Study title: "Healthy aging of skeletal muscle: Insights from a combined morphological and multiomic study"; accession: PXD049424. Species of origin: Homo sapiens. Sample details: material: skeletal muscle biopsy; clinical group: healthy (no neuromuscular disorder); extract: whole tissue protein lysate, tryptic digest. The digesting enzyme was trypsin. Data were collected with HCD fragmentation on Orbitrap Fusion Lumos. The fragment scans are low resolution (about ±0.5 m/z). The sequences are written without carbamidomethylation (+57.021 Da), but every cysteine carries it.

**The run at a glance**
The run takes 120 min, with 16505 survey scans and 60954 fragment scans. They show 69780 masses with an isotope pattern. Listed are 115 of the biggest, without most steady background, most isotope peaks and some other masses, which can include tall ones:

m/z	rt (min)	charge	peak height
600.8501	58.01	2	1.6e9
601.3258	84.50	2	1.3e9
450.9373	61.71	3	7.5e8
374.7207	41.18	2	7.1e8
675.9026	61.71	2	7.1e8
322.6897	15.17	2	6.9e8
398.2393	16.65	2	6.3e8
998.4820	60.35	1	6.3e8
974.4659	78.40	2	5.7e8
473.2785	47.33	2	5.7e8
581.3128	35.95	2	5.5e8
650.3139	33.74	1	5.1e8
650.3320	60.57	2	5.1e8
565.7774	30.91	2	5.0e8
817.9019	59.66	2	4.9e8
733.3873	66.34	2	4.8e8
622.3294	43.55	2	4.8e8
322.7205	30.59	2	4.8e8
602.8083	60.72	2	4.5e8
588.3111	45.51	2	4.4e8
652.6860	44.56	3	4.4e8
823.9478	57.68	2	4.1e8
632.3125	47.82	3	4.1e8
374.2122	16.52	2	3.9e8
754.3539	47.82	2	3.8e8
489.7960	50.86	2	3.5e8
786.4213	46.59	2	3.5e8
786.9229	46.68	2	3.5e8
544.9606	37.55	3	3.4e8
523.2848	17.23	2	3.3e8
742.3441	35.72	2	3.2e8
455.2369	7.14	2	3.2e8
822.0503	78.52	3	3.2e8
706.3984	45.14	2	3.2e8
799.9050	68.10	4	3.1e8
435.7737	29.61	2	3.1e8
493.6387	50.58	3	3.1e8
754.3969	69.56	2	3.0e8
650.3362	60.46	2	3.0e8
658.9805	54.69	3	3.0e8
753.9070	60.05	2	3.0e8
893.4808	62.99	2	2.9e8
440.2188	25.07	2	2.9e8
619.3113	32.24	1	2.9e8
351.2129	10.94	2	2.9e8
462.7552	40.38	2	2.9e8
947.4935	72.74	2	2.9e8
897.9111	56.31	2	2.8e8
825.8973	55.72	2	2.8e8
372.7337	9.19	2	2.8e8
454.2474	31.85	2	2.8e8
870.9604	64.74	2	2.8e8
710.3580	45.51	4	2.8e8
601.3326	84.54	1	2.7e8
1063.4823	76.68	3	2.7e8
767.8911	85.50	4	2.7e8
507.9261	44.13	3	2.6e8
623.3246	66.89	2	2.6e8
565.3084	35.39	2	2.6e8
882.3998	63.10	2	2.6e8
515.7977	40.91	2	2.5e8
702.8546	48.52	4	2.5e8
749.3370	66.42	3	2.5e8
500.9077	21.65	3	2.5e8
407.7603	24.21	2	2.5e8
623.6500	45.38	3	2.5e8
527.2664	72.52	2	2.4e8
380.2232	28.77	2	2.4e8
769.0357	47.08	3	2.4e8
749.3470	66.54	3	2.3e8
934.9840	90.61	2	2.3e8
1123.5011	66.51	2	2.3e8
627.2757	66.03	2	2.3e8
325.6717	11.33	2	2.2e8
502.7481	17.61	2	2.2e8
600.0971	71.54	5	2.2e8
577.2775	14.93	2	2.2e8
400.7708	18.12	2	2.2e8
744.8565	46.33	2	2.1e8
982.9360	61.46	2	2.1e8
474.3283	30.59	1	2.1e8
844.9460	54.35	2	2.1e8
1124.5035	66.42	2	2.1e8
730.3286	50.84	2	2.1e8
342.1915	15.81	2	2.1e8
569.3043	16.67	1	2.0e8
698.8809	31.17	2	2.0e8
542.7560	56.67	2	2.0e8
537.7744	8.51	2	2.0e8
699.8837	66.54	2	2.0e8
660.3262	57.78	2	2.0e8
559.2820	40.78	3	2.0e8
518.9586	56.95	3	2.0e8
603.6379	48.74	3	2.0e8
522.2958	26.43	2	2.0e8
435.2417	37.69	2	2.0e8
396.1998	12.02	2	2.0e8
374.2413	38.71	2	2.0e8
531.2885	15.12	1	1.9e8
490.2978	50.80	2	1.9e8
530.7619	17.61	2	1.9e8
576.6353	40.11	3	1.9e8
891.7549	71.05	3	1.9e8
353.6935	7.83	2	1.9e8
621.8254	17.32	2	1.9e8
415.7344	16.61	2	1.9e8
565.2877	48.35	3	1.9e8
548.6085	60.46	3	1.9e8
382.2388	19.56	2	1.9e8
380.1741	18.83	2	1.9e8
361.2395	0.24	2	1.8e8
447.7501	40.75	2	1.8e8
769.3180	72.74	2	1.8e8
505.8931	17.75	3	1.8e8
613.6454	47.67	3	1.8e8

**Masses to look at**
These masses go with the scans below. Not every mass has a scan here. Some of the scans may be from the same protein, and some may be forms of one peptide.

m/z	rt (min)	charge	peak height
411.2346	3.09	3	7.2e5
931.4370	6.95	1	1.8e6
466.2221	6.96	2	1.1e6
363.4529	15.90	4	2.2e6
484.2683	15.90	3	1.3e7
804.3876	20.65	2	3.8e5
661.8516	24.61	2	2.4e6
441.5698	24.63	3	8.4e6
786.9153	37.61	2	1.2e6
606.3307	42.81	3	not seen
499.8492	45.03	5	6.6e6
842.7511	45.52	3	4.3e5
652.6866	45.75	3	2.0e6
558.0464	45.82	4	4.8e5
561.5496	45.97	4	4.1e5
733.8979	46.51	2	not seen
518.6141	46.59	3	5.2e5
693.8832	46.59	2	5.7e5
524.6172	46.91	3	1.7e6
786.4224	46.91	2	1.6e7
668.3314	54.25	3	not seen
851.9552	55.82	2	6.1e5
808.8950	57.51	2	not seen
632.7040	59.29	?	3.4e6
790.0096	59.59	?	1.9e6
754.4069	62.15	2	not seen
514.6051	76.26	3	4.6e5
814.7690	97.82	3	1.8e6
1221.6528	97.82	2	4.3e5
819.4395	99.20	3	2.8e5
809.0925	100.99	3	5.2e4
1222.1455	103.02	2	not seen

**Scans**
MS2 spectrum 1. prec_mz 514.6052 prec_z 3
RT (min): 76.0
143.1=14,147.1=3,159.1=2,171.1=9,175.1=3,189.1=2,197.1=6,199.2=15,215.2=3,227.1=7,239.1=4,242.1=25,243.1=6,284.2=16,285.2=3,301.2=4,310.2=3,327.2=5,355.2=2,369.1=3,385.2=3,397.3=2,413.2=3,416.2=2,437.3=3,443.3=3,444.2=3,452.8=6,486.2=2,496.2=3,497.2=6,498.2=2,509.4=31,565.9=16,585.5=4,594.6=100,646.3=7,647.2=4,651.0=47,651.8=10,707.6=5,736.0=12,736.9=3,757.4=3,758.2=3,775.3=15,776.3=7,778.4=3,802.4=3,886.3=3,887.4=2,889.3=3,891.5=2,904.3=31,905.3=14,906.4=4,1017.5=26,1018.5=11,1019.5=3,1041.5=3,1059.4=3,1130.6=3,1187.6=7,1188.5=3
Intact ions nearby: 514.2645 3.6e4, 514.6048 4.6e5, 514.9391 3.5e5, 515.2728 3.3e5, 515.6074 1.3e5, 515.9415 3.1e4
Fragment assignments: no assignments
Putative peptide: no reliable match

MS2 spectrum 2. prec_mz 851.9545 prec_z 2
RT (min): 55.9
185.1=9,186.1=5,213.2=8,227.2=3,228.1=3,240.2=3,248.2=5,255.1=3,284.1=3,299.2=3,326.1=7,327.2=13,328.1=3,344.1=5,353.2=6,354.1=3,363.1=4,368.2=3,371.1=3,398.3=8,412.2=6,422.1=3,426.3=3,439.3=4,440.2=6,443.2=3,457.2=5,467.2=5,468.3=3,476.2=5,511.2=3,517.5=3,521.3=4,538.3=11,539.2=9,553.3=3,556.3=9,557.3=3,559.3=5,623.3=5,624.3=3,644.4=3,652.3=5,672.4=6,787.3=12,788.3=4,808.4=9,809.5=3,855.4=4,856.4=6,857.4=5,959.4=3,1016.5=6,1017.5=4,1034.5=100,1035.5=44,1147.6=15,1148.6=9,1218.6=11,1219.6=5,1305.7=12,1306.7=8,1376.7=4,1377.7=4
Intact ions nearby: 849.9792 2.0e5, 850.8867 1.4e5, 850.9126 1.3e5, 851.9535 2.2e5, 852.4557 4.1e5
Fragment assignments: no assignments
Putative peptide: no confident match

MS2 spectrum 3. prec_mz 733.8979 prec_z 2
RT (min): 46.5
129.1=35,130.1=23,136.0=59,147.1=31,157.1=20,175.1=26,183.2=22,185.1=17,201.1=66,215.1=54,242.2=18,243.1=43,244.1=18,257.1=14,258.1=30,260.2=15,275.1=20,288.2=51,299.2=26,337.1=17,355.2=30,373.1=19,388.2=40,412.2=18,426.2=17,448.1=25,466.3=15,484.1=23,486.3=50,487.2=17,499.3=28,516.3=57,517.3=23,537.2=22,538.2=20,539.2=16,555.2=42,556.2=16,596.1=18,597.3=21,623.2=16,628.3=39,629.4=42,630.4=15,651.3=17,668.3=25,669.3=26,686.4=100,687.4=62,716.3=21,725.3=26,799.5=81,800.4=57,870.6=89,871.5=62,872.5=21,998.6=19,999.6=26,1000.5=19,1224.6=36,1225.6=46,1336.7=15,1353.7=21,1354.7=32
Fragment assignments: 147.1 -> y1, 275.1 -> y2, 388.2 -> y3, 516.3 -> y4, 629.4 -> y5, 686.4 -> y6, 799.5 -> y7, 870.6 -> y8, 998.6 -> y9, 1224.6 -> y11, 1353.7 -> y12, 243.1 -> b2, 597.3 -> b5, 668.3 -> b6, 129.1 -> y1-H2O, 257.1 -> y2-H2O, 258.1 -> y2-NH3, 499.3 -> y4-NH3, 1336.7 -> y12-NH3, 651.3 -> b6-NH3, 215.1 -> a2, 517.3 -> y4+i, 630.4 -> y5+i, 871.5 -> y8+i
Putative peptide: IED(-h2o)EQALGIQLQK [about even] / IEDE(-h2o)QALGIQLQK [less likely]
The site of the modification is ambiguous.
From: Myosin-2 (MYH2, Q9UKX2)

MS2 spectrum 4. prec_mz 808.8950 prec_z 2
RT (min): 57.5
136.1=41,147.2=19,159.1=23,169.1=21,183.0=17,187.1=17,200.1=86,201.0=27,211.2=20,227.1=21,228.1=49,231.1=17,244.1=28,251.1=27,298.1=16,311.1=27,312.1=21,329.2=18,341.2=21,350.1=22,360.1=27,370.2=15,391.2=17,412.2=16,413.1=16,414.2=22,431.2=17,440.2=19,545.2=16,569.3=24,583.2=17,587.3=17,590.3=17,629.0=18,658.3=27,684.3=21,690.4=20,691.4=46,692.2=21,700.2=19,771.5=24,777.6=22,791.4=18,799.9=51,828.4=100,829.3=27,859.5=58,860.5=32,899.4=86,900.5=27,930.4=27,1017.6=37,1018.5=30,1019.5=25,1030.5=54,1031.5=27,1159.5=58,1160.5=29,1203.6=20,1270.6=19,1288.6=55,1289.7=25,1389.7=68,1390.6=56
Fragment assignments: 147.2 -> y1, 414.2 -> y4, 658.3 -> y6, 771.5 -> y7, 828.4 -> y8, 899.4 -> y9, 1030.5 -> y10, 1159.5 -> y11, 1288.6 -> y12, 1389.7 -> y13, 228.1 -> b2, 329.2 -> b3, 587.3 -> b5, 1203.6 -> b11, 1270.6 -> y12-H2O, 211.2 -> b2-NH3, 311.1 -> b3-H2O, 440.2 -> b4-H2O, 569.3 -> b5-H2O, 700.2 -> b6-H2O, 200.1 -> a2, 799.9 -> precursor-H2O^2, 900.5 -> y9+i, 1031.5 -> y10+i, 1160.5 -> y11+i, 1289.7 -> y12+i, 1390.6 -> y13+i
Putative peptide: NLTEEMAGLDET(-h2o)IAK [about even] / NLTEEMAGLD(-h2o)ETIAK [less likely] / NLTEEMAGLDE(-h2o)TIAK [less likely]
The site of the modification is ambiguous.
From: Myosin-2 (MYH2, Q9UKX2) (or a close relative), if the peptide is right

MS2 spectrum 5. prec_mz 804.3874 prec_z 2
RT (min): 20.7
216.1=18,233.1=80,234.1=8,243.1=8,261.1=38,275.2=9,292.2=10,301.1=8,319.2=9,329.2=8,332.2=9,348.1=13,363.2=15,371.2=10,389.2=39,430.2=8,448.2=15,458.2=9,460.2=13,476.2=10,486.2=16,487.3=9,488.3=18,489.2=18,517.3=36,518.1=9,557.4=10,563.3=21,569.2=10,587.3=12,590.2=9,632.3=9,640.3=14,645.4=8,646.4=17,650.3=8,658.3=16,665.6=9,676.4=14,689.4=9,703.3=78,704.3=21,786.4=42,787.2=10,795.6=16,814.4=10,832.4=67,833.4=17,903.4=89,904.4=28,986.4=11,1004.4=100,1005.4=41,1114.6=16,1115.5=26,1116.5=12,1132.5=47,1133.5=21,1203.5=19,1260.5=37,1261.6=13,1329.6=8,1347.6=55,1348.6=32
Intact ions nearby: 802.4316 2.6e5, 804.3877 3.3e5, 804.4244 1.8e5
Fragment assignments: 275.2 -> y3, 332.2 -> y4, 389.2 -> y5, 460.2 -> y6, 517.3 -> y7, 646.4 -> y8, 703.3 -> y9, 832.4 -> y10, 903.4 -> y11, 1004.4 -> y12, 1132.5 -> y13, 1203.5 -> y14, 1260.5 -> y15, 1347.6 -> y16, 261.1 -> b2, 348.1 -> b3, 476.2 -> b5, 371.2 -> y5-H2O, 986.4 -> y12-H2O, 1115.5 -> y13-NH3, 1329.6 -> y16-H2O, 243.1 -> b2-H2O, 458.2 -> b5-H2O, 587.3 -> b6-NH3, 233.1 -> a2, 448.2 -> a5, 795.6 -> precursor-H2O^2, 518.1 -> y7+i, 704.3 -> y9+i, 833.4 -> y10+i, 904.4 -> y11+i, 1005.4 -> y12+i, 1116.5 -> y13-NH3+i, 1133.5 -> y13+i, 1261.6 -> y15+i, 1348.6 -> y16+i
Putative peptide: LFSGAQTAEGEGAGGGAK [almost certain]
From: Myosin-2 (MYH2, Q9UKX2)

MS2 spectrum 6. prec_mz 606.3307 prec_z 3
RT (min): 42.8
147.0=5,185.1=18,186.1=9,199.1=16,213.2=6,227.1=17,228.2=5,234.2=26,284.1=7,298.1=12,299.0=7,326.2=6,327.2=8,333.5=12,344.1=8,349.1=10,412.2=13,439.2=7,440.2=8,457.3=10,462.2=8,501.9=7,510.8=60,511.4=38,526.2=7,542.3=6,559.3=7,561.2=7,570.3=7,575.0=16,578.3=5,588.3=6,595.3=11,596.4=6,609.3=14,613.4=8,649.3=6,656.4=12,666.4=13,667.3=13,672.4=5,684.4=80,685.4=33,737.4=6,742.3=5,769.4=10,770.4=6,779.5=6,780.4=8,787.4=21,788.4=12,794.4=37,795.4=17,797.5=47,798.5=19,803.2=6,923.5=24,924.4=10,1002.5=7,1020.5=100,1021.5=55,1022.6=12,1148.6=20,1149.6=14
Fragment assignments: 147.0 -> y1, 234.2 -> y2, 349.1 -> y3, 609.3 -> y5, 737.4 -> y6, 794.4 -> y7, 923.5 -> y8, 1020.5 -> y9, 510.8 -> y9^2, 526.2 -> b5, 613.4 -> b6, 684.4 -> b7, 797.5 -> b8, 1002.5 -> y9-H2O, 501.9 -> y9-H2O^2, 595.3 -> b6-H2O, 666.4 -> b7-H2O, 779.5 -> b8-H2O, 780.4 -> b8-NH3, 656.4 -> a7, 462.2 -> y4 or y8^2, 685.4 -> b7+i, 798.5 -> b8+i, 924.4 -> y8+i, 1021.5 -> y9+i
Putative peptide: KVLNASAIPEGQFIDSK [almost certain]
From: Myosin-2 (MYH2, Q9UKX2) (or a close relative)

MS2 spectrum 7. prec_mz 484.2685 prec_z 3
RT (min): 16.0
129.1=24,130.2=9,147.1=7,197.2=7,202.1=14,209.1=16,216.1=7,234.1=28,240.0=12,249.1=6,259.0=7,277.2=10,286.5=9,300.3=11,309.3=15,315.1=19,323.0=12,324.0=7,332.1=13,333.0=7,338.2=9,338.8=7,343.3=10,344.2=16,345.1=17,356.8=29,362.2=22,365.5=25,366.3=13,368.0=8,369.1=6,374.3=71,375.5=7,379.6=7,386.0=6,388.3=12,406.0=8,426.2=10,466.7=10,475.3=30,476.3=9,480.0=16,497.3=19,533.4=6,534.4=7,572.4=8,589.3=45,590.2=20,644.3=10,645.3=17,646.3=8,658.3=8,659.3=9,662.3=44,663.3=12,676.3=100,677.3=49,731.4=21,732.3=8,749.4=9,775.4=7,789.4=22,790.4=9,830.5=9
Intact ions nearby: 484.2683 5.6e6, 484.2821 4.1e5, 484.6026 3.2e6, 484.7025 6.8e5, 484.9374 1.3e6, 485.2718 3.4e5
Fragment assignments: 147.1 -> y1, 234.1 -> y2, 362.2 -> y3, 475.3 -> y4, 589.3 -> y5, 676.3 -> y6, 338.8 -> y6^2, 789.4 -> y7, 662.3 -> b5, 775.4 -> b6, 388.3 -> b6^2, 216.1 -> y2-H2O, 572.4 -> y5-NH3, 658.3 -> y6-H2O, 659.3 -> y6-NH3, 645.3 -> b5-NH3, 129.1 -> b2^2 or y1-H2O, 476.3 -> y4+i, 590.2 -> y5+i, 646.3 -> b5-NH3+i, 663.3 -> b5+i, 677.3 -> y6+i, 790.4 -> y7+i
Putative peptide: KKEFEISNLQSK [almost certain]
From: Myosin-2 (MYH2, Q9UKX2)

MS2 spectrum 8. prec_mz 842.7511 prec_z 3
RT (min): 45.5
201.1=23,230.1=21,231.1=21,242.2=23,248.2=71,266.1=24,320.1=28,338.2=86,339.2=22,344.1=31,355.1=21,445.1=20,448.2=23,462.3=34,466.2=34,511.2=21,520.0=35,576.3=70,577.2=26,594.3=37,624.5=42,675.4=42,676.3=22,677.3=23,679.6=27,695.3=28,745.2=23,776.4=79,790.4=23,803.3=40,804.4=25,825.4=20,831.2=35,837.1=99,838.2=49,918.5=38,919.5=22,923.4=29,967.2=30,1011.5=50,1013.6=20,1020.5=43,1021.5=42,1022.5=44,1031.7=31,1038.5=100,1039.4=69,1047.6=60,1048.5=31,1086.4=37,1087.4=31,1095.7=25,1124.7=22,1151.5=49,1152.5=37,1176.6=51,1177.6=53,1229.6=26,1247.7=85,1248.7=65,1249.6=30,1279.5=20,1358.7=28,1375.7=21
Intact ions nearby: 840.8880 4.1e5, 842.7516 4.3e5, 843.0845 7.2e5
Fragment assignments: 248.2 -> y2, 462.3 -> y4, 675.4 -> y6, 918.5 -> y8, 1047.6 -> y9, 1176.6 -> y10, 1247.7 -> y11, 624.5 -> y11^2, 1375.7 -> y12, 745.2 -> y13^2, 967.2 -> y17^2, 776.4 -> y20^3, 201.1 -> b2, 338.2 -> b3, 466.2 -> b4, 594.3 -> b5, 695.3 -> b6, 923.4 -> b8, 1038.5 -> b9, 520.0 -> b9^2, 1151.5 -> b10, 1279.5 -> b11, 230.1 -> y2-H2O, 1358.7 -> y12-NH3, 320.1 -> b3-H2O, 448.2 -> b4-H2O, 677.3 -> b6-H2O, 790.4 -> b7-H2O, 837.1 -> precursor-H2O^3, 676.3 -> y6+i, 919.5 -> y8+i, 1039.4 -> b9+i, 1048.5 -> y9+i, 1152.5 -> b10+i, 1248.7 -> y11+i
Putative peptide: EAHQQTLDDLQAEEDKVNTLTK [almost certain]
From: Myosin-2 (MYH2, Q9UKX2) (or a close relative)

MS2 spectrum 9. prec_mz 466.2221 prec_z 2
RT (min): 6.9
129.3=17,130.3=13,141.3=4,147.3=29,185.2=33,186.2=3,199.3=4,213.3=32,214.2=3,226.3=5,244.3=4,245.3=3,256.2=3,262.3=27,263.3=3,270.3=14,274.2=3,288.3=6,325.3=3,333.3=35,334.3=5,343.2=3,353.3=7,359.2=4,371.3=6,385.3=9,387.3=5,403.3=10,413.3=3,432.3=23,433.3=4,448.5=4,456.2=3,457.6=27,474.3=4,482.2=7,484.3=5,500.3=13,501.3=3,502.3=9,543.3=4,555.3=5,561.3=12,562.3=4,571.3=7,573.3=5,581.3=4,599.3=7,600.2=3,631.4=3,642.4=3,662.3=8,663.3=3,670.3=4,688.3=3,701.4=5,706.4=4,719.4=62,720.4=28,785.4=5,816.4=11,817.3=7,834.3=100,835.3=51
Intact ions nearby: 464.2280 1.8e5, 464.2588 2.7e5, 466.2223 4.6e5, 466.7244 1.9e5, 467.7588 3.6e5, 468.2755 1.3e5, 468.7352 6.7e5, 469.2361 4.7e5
Fragment assignments: 147.3 -> y1, 262.3 -> y2, 333.3 -> y3, 432.3 -> y4, 561.3 -> y5, 662.3 -> y6, 719.4 -> y7, 834.3 -> y8, 213.3 -> b2, 270.3 -> b3, 371.3 -> b4, 500.3 -> b5, 599.3 -> b6, 670.3 -> b7, 785.4 -> b8, 129.3 -> y1-H2O, 244.3 -> y2-H2O, 543.3 -> y5-H2O, 701.4 -> y7-H2O, 816.4 -> y8-H2O, 353.3 -> b4-H2O, 482.2 -> b5-H2O, 581.3 -> b6-H2O, 185.2 -> a2, 457.6 -> precursor-H2O^2, 433.3 -> y4+i, 501.3 -> b5+i, 562.3 -> y5+i, 600.2 -> b6+i, 663.3 -> y6+i, 720.4 -> y7+i, 835.3 -> y8+i
Putative peptide: PDGTEVADK [almost certain]
From: Myosin-2 (MYH2, Q9UKX2) (or a close relative)

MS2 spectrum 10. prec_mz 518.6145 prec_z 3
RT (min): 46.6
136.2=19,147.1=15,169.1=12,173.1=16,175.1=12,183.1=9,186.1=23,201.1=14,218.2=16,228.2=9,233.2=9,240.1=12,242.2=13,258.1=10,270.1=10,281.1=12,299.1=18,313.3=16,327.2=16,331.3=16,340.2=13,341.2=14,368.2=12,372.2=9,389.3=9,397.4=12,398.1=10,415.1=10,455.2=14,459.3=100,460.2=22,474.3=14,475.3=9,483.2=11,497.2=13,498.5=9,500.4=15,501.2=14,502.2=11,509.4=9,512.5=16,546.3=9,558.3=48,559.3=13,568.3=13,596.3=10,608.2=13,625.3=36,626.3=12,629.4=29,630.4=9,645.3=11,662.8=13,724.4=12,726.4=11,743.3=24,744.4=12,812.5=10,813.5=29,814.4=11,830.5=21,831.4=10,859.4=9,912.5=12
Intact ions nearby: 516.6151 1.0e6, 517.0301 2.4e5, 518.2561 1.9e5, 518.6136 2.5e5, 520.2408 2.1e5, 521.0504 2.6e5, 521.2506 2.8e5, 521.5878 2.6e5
Fragment assignments: 147.1 -> y1, 218.2 -> y2, 331.3 -> y3, 459.3 -> y5, 558.3 -> y6, 629.4 -> y7, 743.3 -> y8, 372.2 -> y8^2, 830.5 -> y9, 186.1 -> b2, 497.2 -> b5, 625.3 -> b6, 724.4 -> b7, 201.1 -> y2-NH3, 169.1 -> b2-NH3, 270.1 -> b3-NH3, 368.2 -> b4-H2O, 608.2 -> b6-NH3, 313.3 -> y3-H2O or b6^2, 460.2 -> y5+i, 559.3 -> y6+i, 626.3 -> b6+i, 630.4 -> y7+i, 744.4 -> y8+i, 831.4 -> y9+i
Putative peptide: GQTVE(-h2o)QVSNAVGALAK [more likely than not] / GQT(-h2o)VEQVSNAVGALAK [less likely]
The site of the modification is ambiguous.
From: Myosin-2 (MYH2, Q9UKX2)

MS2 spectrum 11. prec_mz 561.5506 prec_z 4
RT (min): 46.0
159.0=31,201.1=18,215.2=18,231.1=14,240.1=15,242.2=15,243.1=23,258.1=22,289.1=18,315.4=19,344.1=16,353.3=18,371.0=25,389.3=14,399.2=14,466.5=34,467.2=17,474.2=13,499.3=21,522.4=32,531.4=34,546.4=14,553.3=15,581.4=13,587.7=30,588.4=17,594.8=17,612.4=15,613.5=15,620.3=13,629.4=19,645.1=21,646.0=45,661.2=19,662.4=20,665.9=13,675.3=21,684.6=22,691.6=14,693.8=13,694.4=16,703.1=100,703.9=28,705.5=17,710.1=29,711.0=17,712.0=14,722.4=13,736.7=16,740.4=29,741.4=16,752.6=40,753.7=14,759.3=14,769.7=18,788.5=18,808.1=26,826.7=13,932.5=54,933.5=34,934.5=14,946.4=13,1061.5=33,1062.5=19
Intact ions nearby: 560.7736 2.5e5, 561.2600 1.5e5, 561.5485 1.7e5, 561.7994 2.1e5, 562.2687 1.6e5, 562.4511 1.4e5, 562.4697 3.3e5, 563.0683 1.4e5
Fragment assignments: 289.1 -> y2, 546.4 -> y4, 675.3 -> y5, 788.5 -> y6, 932.5 -> y8, 1061.5 -> y9, 531.4 -> y9^2, 645.1 -> y11^2, 703.1 -> y12^2, 752.6 -> y13^2, 242.2 -> b2, 612.4 -> b5, 740.4 -> b6, 522.4 -> y9-H2O^2, 722.4 -> b6-H2O, 467.2 -> b4-NH3 or y8^2, 741.4 -> b6+i, 933.5 -> y8+i, 1062.5 -> y9+i
Putative peptide: IKLEQQVDDLEGSLEQEK(me)K [about even] / IKLEQQVDDLEGSLEQE(me)KK [less likely] / IKLEQQVDDLEGSLE(me)QEKK [less likely]
The site of the modification is ambiguous.
From: Myosin-2 (MYH2, Q9UKX2) (or a close relative)

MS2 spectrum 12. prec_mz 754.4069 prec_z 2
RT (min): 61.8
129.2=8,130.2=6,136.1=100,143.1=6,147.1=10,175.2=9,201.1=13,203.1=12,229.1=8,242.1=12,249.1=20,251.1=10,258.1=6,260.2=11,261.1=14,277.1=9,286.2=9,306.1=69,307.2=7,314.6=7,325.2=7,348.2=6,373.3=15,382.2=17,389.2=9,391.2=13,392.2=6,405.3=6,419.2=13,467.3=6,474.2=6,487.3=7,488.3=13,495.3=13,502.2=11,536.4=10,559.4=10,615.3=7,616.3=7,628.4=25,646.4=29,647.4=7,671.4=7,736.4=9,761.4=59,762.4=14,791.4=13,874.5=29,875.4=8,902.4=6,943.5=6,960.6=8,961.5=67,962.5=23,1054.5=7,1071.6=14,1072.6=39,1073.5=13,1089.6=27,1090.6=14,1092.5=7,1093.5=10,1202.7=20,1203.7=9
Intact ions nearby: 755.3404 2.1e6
Fragment assignments: 147.1 -> y1, 260.2 -> y2, 373.3 -> y3, 488.3 -> y4, 559.4 -> y5, 646.4 -> y6, 761.4 -> y7, 874.5 -> y8, 961.5 -> y9, 1089.6 -> y10, 1202.7 -> y11, 143.1 -> b2, 306.1 -> b3, 419.2 -> b4, 129.2 -> y1-H2O, 242.1 -> y2-H2O, 628.4 -> y6-H2O, 943.5 -> y9-H2O, 1071.6 -> y10-H2O, 1072.6 -> y10-NH3, 536.4 -> y10-H2O^2, 391.2 -> a4, 136.1 -> Imm-Y, 647.4 -> y6+i, 762.4 -> y7+i, 875.4 -> y8+i, 962.5 -> y9+i, 1073.5 -> y10-NH3+i, 1090.6 -> y10+i, 1203.7 -> y11+i
Putative peptide: AAYLQSLN(deam)SADLLK [almost certain]
From: Myosin-2 (MYH2, Q9UKX2) (or a close relative)

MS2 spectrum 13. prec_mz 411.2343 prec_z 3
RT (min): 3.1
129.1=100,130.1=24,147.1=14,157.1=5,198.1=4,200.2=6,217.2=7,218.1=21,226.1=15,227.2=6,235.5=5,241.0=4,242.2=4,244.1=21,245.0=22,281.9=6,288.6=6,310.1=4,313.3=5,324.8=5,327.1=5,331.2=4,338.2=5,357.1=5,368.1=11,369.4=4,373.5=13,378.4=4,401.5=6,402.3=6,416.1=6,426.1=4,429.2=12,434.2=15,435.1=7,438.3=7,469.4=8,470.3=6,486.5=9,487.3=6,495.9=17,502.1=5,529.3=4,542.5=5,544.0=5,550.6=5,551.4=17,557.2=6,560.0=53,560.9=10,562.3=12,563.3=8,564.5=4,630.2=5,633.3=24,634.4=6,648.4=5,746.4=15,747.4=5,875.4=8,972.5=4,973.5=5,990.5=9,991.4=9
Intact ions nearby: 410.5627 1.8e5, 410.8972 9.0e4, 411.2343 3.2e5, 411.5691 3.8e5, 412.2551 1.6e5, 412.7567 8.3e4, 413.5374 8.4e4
Fragment assignments: 147.1 -> y1, 218.1 -> y2, 434.2 -> y4, 562.3 -> y5, 281.9 -> y5^2, 633.3 -> y6, 746.4 -> y7, 875.4 -> y8, 438.3 -> y8^2, 990.5 -> y9, 495.9 -> y9^2, 560.0 -> y10^2, 242.2 -> b2, 357.1 -> b3, 129.1 -> y1-H2O, 429.2 -> y8-H2O^2, 972.5 -> y9-H2O, 973.5 -> y9-NH3, 634.4 -> y6+i, 747.4 -> y7+i
Putative peptide: IKDELAKSEAK [almost certain]
From: Myosin-2 (MYH2, Q9UKX2)

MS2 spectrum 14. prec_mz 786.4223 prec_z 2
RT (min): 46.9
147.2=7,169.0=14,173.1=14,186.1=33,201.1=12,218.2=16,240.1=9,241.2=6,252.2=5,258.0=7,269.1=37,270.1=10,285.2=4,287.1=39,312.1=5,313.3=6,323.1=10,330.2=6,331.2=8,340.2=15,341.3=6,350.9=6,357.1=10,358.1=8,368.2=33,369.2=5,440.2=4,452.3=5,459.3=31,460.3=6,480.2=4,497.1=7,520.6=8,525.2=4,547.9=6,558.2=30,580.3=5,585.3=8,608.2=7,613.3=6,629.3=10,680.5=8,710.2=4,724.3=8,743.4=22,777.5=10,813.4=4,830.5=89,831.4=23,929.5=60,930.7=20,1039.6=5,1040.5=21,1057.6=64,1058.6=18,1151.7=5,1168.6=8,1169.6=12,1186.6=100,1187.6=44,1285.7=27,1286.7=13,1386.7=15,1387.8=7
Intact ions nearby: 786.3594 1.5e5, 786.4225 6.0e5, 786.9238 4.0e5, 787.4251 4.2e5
Fragment assignments: 147.2 -> y1, 218.2 -> y2, 331.2 -> y3, 459.3 -> y5, 558.2 -> y6, 629.3 -> y7, 743.4 -> y8, 830.5 -> y9, 929.5 -> y10, 1057.6 -> y11, 1186.6 -> y12, 1285.7 -> y13, 1386.7 -> y14, 186.1 -> b2, 287.1 -> b3, 201.1 -> y2-NH3, 313.3 -> y3-H2O, 813.4 -> y9-NH3, 1039.6 -> y11-H2O, 1040.5 -> y11-NH3, 1168.6 -> y12-H2O, 1169.6 -> y12-NH3, 169.0 -> b2-NH3, 269.1 -> b3-H2O, 368.2 -> b4-H2O, 497.1 -> b5-H2O, 724.3 -> b7-H2O, 777.5 -> precursor-H2O^2, 460.3 -> y5+i, 831.4 -> y9+i, 930.7 -> y10+i, 1058.6 -> y11+i, 1187.6 -> y12+i, 1286.7 -> y13+i, 1387.8 -> y14+i
Putative peptide: GQTVEQVSNAVGALAK [almost certain]
From: Myosin-2 (MYH2, Q9UKX2)

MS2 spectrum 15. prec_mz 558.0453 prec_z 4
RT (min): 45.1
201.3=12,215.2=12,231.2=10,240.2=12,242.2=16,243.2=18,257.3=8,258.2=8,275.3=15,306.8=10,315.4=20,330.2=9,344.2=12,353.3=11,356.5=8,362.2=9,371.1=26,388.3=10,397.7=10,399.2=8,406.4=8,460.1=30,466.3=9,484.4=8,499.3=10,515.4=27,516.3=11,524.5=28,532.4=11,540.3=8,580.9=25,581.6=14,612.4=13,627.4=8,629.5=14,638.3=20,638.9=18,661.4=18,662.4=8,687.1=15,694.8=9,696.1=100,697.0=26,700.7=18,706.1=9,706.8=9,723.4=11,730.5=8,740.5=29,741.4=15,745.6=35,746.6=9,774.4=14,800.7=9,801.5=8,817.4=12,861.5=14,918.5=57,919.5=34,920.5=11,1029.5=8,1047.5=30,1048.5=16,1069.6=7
Fragment assignments: 275.3 -> y2, 532.4 -> y4, 661.4 -> y5, 774.4 -> y6, 861.5 -> y7, 918.5 -> y8, 460.1 -> y8^2, 1047.5 -> y9, 524.5 -> y9^2, 580.9 -> y10^2, 638.3 -> y11^2, 696.1 -> y12^2, 745.6 -> y13^2, 540.3 -> y14^3, 242.2 -> b2, 484.4 -> b4, 612.4 -> b5, 306.8 -> b5^2, 740.5 -> b6, 1069.6 -> b9, 1029.5 -> y9-H2O, 466.3 -> b4-H2O, 723.4 -> b6-NH3, 662.4 -> y5+i, 741.4 -> b6+i, 919.5 -> y8+i, 1048.5 -> y9+i
Putative peptide: IKLEQQVDDLEGSLEQEKK [almost certain]
From: Myosin-2 (MYH2, Q9UKX2) (or a close relative)

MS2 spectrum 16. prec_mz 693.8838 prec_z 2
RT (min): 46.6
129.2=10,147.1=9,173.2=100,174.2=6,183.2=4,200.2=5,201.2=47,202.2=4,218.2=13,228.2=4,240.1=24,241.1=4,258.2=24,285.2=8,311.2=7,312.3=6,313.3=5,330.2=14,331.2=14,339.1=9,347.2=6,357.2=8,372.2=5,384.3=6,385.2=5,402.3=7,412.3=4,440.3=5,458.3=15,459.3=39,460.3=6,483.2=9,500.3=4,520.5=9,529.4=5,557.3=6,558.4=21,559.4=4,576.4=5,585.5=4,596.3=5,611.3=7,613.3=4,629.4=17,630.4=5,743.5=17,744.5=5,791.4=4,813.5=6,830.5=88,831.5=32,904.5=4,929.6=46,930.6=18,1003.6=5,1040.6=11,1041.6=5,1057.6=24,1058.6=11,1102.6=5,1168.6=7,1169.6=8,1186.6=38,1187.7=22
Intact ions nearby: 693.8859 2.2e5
Compared with scan 14, the neutral mass is about 185.08 Da lighter. Shared peaks include that scan's y5, y6, y7, y8, y9, y10, y11 and y12.
Fragment assignments: 147.1 -> y1, 218.2 -> y2, 331.2 -> y3, 402.3 -> y4, 459.3 -> y5, 558.4 -> y6, 629.4 -> y7, 743.5 -> y8, 372.2 -> y8^2, 830.5 -> y9, 929.6 -> y10, 1057.6 -> y11, 1186.6 -> y12, 201.2 -> b2, 330.2 -> b3, 458.3 -> b4, 557.3 -> b5, 129.2 -> y1-H2O, 200.2 -> y2-H2O, 384.3 -> y4-H2O, 813.5 -> y9-NH3, 1040.6 -> y11-NH3, 520.5 -> y11-H2O^2, 1168.6 -> y12-H2O, 183.2 -> b2-H2O, 440.3 -> b4-H2O, 173.2 -> a2, 460.3 -> y5+i, 559.4 -> y6+i, 630.4 -> y7+i, 744.5 -> y8+i, 831.5 -> y9+i, 930.6 -> y10+i, 1041.6 -> y11-NH3+i, 1058.6 -> y11+i, 1187.7 -> y12+i
Putative peptide: TVEQVSNAVGALAK [almost certain]
From: Myosin-2 (MYH2, Q9UKX2)

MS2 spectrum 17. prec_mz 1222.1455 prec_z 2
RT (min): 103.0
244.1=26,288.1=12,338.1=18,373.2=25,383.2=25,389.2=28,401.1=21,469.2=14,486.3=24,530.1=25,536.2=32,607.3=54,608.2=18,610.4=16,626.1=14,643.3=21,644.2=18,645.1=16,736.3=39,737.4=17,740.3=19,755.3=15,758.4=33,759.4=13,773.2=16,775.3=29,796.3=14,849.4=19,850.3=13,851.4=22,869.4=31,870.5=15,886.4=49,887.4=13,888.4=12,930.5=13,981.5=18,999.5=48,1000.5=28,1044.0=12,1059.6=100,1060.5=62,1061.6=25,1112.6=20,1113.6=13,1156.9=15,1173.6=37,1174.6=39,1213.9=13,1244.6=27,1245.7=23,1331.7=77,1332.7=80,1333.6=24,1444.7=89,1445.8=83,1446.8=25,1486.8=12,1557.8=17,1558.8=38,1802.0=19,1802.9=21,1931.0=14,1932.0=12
Fragment assignments: 389.2 -> y4, 536.2 -> y5, 607.3 -> y6, 736.3 -> y7, 849.4 -> y8, 1059.6 -> y10, 1173.6 -> y11, 1244.6 -> y12, 1331.7 -> y13, 1444.7 -> y14, 1557.8 -> y15, 401.1 -> b4, 643.3 -> b6, 758.4 -> b7, 886.4 -> b8, 999.5 -> b9, 1112.6 -> b10, 383.2 -> b4-H2O, 740.3 -> b7-H2O, 869.4 -> b8-NH3, 981.5 -> b9-H2O, 373.2 -> a4, 486.3 -> a5, 608.2 -> y6+i, 737.4 -> y7+i, 759.4 -> b7+i, 850.3 -> y8+i, 870.5 -> b8-NH3+i, 887.4 -> b8+i, 1000.5 -> b9+i, 1060.5 -> y10+i, 1113.6 -> b10+i, 1245.7 -> y12+i, 1332.7 -> y13+i, 1445.8 -> y14+i
Putative peptide: IQ(deam)GTLEDQIISANPLLEAFGNAK [highly likely]
From: Myosin-2 (MYH2, Q9UKX2)

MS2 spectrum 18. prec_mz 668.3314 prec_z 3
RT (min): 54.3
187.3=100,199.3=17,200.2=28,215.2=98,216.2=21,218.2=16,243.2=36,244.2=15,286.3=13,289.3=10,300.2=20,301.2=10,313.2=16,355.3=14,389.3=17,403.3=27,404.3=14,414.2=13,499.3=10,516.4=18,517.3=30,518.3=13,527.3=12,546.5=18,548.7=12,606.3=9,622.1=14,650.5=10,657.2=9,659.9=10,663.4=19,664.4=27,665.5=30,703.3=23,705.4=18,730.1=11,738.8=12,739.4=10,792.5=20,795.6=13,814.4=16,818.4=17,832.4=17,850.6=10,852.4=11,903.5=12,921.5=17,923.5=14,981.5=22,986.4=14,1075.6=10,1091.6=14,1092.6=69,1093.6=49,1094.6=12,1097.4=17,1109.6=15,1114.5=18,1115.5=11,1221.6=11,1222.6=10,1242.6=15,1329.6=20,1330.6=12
Against scan 5, the neutral mass is about 395.21 Da heavier. Shared peaks include that scan's y5, y7, y9, y10 and y11.
Fragment assignments: 218.2 -> y2, 389.3 -> y5, 517.3 -> y7, 703.3 -> y9, 832.4 -> y10, 903.5 -> y11, 986.4 -> y12, 1114.5 -> y13, 1242.6 -> y15, 622.1 -> y15^2, 1329.6 -> y16, 665.5 -> y16^2, 738.8 -> y17^2, 795.6 -> y18^2, 215.2 -> b2, 286.3 -> b3, 414.2 -> b4, 527.3 -> b5, 818.4 -> b8, 814.4 -> y10-H2O, 1097.4 -> y13-NH3, 187.3 -> a2, 499.3 -> y7-H2O or a5, 518.3 -> y7+i, 1115.5 -> y13+i, 1330.6 -> y16+i
Putative peptide: TLAQLFSGAQT(-h2o)AEGEGAGGGAK [more likely than not] / TLAQLFS(-h2o)GAQTAEGEGAGGGAK [less likely]
The site of the modification is ambiguous.
From: Myosin-2 (MYH2, Q9UKX2), if the peptide is right

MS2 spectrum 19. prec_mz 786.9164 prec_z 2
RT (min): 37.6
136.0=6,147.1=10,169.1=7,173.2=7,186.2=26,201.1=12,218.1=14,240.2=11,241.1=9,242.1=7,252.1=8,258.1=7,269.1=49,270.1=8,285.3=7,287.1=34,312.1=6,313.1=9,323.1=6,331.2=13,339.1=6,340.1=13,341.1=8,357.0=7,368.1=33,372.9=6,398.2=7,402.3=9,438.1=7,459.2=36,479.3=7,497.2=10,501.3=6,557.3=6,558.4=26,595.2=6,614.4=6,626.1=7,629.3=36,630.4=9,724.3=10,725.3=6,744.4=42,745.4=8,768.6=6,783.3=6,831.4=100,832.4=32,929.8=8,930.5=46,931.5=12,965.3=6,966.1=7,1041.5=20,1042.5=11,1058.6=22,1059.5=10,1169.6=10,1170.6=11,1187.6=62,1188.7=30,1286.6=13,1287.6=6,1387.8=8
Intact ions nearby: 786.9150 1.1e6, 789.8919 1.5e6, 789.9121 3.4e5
Against scan 14, the neutral mass is about 0.99 Da heavier. Recurring here: that scan's b2, b3, y1, y2, y3, y5, y6 and y7.
Fragment assignments: 147.1 -> y1, 218.1 -> y2, 331.2 -> y3, 402.3 -> y4, 459.2 -> y5, 558.4 -> y6, 629.3 -> y7, 744.4 -> y8, 372.9 -> y8^2, 831.4 -> y9, 930.5 -> y10, 1058.6 -> y11, 1187.6 -> y12, 1286.6 -> y13, 1387.8 -> y14, 186.2 -> b2, 287.1 -> b3, 201.1 -> y2-NH3, 313.1 -> y3-H2O, 1041.5 -> y11-NH3, 1169.6 -> y12-H2O, 1170.6 -> y12-NH3, 169.1 -> b2-NH3, 269.1 -> b3-H2O, 368.1 -> b4-H2O, 497.2 -> b5-H2O, 626.1 -> b6-NH3, 724.3 -> b7-H2O, 630.4 -> y7+i, 745.4 -> y8+i, 832.4 -> y9+i, 931.5 -> y10+i, 1042.5 -> y11-NH3+i, 1059.5 -> y11+i, 1188.7 -> y12+i, 1287.6 -> y13+i
Putative peptide: GQTVEQVSN(deam)AVGALAK [almost certain]
From: Myosin-2 (MYH2, Q9UKX2)

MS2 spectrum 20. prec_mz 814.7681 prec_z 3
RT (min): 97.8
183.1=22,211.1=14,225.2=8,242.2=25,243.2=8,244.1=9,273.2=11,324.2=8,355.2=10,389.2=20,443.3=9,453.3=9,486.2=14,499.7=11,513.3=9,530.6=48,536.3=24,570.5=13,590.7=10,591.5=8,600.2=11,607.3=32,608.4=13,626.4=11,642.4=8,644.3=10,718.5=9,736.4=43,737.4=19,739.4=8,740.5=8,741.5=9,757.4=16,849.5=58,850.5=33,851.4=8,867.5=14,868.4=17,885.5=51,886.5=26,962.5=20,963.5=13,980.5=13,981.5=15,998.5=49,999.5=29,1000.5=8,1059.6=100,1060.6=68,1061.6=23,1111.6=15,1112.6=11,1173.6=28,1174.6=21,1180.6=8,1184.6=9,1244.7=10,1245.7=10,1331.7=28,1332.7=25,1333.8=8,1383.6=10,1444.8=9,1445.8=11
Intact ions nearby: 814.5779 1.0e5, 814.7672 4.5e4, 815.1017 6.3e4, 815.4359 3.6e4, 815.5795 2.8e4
Against scan 17, this peptide measures about 0.99 Da lighter. The peaks in common include that scan's y6, y7, y8, y10, y11, y12, y13 and y14.
Fragment assignments: 389.2 -> y4, 536.3 -> y5, 607.3 -> y6, 736.4 -> y7, 849.5 -> y8, 962.5 -> y9, 1059.6 -> y10, 530.6 -> y10^2, 1173.6 -> y11, 1244.7 -> y12, 1331.7 -> y13, 1444.8 -> y14, 242.2 -> b2, 513.3 -> b5, 642.4 -> b6, 757.4 -> b7, 885.5 -> b8, 998.5 -> b9, 1111.6 -> b10, 1383.6 -> b13, 225.2 -> b2-NH3, 739.4 -> b7-H2O, 867.5 -> b8-H2O, 868.4 -> b8-NH3, 980.5 -> b9-H2O, 981.5 -> b9-NH3, 1180.6 -> b11-H2O, 626.4 -> b12-H2O^2, 608.4 -> y6+i, 737.4 -> y7+i, 850.5 -> y8+i, 886.5 -> b8+i, 963.5 -> y9+i, 999.5 -> b9+i, 1060.6 -> y10+i, 1112.6 -> b10+i, 1174.6 -> y11+i, 1332.7 -> y13+i
Putative peptide: IQGTLEDQIISANPLLEAFGNAK [almost certain]
From: Myosin-2 (MYH2, Q9UKX2)

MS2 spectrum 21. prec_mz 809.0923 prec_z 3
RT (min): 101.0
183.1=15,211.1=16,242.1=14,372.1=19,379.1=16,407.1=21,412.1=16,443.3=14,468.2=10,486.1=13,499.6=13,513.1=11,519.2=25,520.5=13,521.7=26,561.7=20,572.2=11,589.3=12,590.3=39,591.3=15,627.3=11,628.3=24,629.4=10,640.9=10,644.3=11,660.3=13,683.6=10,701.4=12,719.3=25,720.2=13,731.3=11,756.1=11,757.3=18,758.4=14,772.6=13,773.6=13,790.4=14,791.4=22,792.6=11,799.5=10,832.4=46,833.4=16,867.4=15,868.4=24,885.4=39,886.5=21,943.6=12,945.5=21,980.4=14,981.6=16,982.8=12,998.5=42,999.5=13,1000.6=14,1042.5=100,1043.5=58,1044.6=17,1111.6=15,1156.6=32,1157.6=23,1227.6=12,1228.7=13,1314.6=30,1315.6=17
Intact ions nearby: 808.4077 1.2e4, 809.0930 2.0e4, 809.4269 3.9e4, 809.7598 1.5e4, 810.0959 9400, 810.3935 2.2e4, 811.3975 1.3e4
Against scan 20, the neutral mass is about 17.03 Da lighter. Shared peaks include that scan's b2, b7, b8, b9 and b10. Moved by the same mass: scan 20's y4 to 372.1, y5 to 519.2, y6 to 590.3, y7 to 719.3, y8 to 832.4.
Fragment assignments: 372.1 -> y4, 519.2 -> y5, 590.3 -> y6, 719.3 -> y7, 832.4 -> y8, 945.5 -> y9, 1042.5 -> y10, 521.7 -> y10^2, 1227.6 -> y12, 1314.6 -> y13, 242.1 -> b2, 757.3 -> b7, 885.4 -> b8, 998.5 -> b9, 1111.6 -> b10, 572.2 -> y6-H2O, 867.4 -> b8-H2O, 868.4 -> b8-NH3, 683.6 -> b13-H2O^2, 1156.6 -> y11 or y22^2, 591.3 -> y6+i, 720.2 -> y7+i, 833.4 -> y8+i, 886.5 -> b8+i, 999.5 -> b9+i, 1043.5 -> y10+i, 1315.6 -> y13+i
Putative peptide: IQGTLEDQIISANPLLEAFGN(-nh3)AK [more likely than not]
From: Myosin-2 (MYH2, Q9UKX2), if the peptide is right

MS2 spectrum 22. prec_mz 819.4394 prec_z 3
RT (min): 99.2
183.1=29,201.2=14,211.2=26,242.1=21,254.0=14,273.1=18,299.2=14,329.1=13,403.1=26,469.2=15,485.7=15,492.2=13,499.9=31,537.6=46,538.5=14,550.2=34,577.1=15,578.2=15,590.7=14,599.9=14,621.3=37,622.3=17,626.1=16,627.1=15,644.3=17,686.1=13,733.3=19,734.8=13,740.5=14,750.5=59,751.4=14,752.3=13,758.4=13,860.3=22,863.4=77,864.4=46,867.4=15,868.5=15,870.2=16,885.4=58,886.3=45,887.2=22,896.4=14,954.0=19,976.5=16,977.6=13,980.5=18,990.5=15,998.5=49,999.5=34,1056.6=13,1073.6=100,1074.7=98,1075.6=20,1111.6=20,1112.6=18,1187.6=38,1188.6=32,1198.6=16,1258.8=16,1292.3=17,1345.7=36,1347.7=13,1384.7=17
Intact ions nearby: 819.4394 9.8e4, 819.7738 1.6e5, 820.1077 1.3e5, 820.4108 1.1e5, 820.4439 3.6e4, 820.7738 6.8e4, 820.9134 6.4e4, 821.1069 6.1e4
Fragment assignments: no assignments
Putative peptide: none found

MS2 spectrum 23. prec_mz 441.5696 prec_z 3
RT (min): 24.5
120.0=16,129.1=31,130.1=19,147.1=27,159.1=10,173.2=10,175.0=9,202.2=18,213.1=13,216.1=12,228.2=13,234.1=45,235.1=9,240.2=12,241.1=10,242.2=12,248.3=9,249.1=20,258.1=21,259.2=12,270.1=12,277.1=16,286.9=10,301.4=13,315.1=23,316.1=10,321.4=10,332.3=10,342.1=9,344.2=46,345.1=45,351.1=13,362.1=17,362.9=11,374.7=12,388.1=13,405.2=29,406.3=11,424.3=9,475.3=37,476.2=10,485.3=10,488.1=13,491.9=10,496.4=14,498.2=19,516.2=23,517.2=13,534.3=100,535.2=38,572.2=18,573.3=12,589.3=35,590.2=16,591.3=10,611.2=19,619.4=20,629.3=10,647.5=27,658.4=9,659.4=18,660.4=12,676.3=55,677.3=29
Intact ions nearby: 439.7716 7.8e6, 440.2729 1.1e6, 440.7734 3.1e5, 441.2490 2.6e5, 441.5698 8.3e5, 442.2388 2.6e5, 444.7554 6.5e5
Relative to scan 7, this peptide measures about 128.10 Da lighter. The peaks in common include scan 7's y1, y2, y4, y5 and y6. Shifted by that mass: scan 7's b5 to 534.3 (b4 here).
Fragment assignments: 147.1 -> y1, 234.1 -> y2, 475.3 -> y4, 589.3 -> y5, 676.3 -> y6, 258.1 -> b2, 405.2 -> b3, 534.3 -> b4, 129.1 -> y1-H2O, 216.1 -> y2-H2O, 344.2 -> y3-H2O, 120.0 -> Imm-F, 406.3 -> b3+i, 476.2 -> y4+i, 535.2 -> b4+i, 590.2 -> y5+i, 677.3 -> y6+i
Putative peptide: KEFEISNLQSK [almost certain]
From: Myosin-2 (MYH2, Q9UKX2)

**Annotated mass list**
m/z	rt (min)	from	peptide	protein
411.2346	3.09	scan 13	IKDELAKSEAK	MYH2
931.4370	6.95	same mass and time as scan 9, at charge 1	PDGTEVADK	MYH2 (or a close relative)
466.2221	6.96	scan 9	PDGTEVADK	MYH2 (or a close relative)
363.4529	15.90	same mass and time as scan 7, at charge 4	KKEFEISNLQSK	MYH2
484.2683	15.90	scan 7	KKEFEISNLQSK	MYH2
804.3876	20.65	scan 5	LFSGAQTAEGEGAGGGAK	MYH2
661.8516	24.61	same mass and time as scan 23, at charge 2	KEFEISNLQSK	MYH2
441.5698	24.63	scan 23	KEFEISNLQSK	MYH2
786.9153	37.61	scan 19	GQTVEQVSN(deam)AVGALAK	MYH2
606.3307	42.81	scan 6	KVLNASAIPEGQFIDSK	MYH2 (or a close relative)
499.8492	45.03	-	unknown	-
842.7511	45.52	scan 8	EAHQQTLDDLQAEEDKVNTLTK	MYH2 (or a close relative)
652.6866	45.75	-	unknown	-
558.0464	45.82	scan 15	IKLEQQVDDLEGSLEQEKK	MYH2 (or a close relative)
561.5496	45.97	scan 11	IKLEQQVDDLEGSLEQEK(me)K (site uncertain)	MYH2 (or a close relative)
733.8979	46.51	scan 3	IED(-h2o)EQALGIQLQK (site uncertain)	MYH2
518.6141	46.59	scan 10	GQTVE(-h2o)QVSNAVGALAK (site uncertain)	MYH2
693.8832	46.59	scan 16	TVEQVSNAVGALAK	MYH2
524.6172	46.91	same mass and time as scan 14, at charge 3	GQTVEQVSNAVGALAK	MYH2
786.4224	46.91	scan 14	GQTVEQVSNAVGALAK	MYH2
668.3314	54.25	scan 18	TLAQLFSGAQT(-h2o)AEGEGAGGGAK (uncertain)	MYH2, if the peptide is right
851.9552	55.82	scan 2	unknown	-
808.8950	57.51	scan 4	NLTEEMAGLDET(-h2o)IAK (uncertain)	MYH2 (or a close relative), if the peptide is right
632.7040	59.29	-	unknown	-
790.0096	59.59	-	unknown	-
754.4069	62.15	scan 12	AAYLQSLN(deam)SADLLK	MYH2 (or a close relative)
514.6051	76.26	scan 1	unknown	-
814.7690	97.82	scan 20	IQGTLEDQIISANPLLEAFGNAK	MYH2
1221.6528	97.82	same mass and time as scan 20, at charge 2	IQGTLEDQIISANPLLEAFGNAK	MYH2
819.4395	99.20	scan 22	unknown	-
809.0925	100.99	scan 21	IQGTLEDQIISANPLLEAFGN(-nh3)AK (uncertain)	MYH2, if the peptide is right
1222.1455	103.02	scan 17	IQ(deam)GTLEDQIISANPLLEAFGNAK	MYH2

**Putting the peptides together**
- Scans 3, 5, 6, 7, 8, 9, 10, 11, 12, 13, 14, 15, 16, 17, 19, 20 and 23: 13 peptides of Myosin-2 (MYH2, Q9UKX2). These scans cover residues 215-237, 378-400, 417-432, 623-640, 729-745, 865-875, 1007-1028, 1031-1049 and 1088-1112 of its 1941 residues. 5 of the peptides could also come from a close relative. Scans 4, 18 and 21 may belong here too.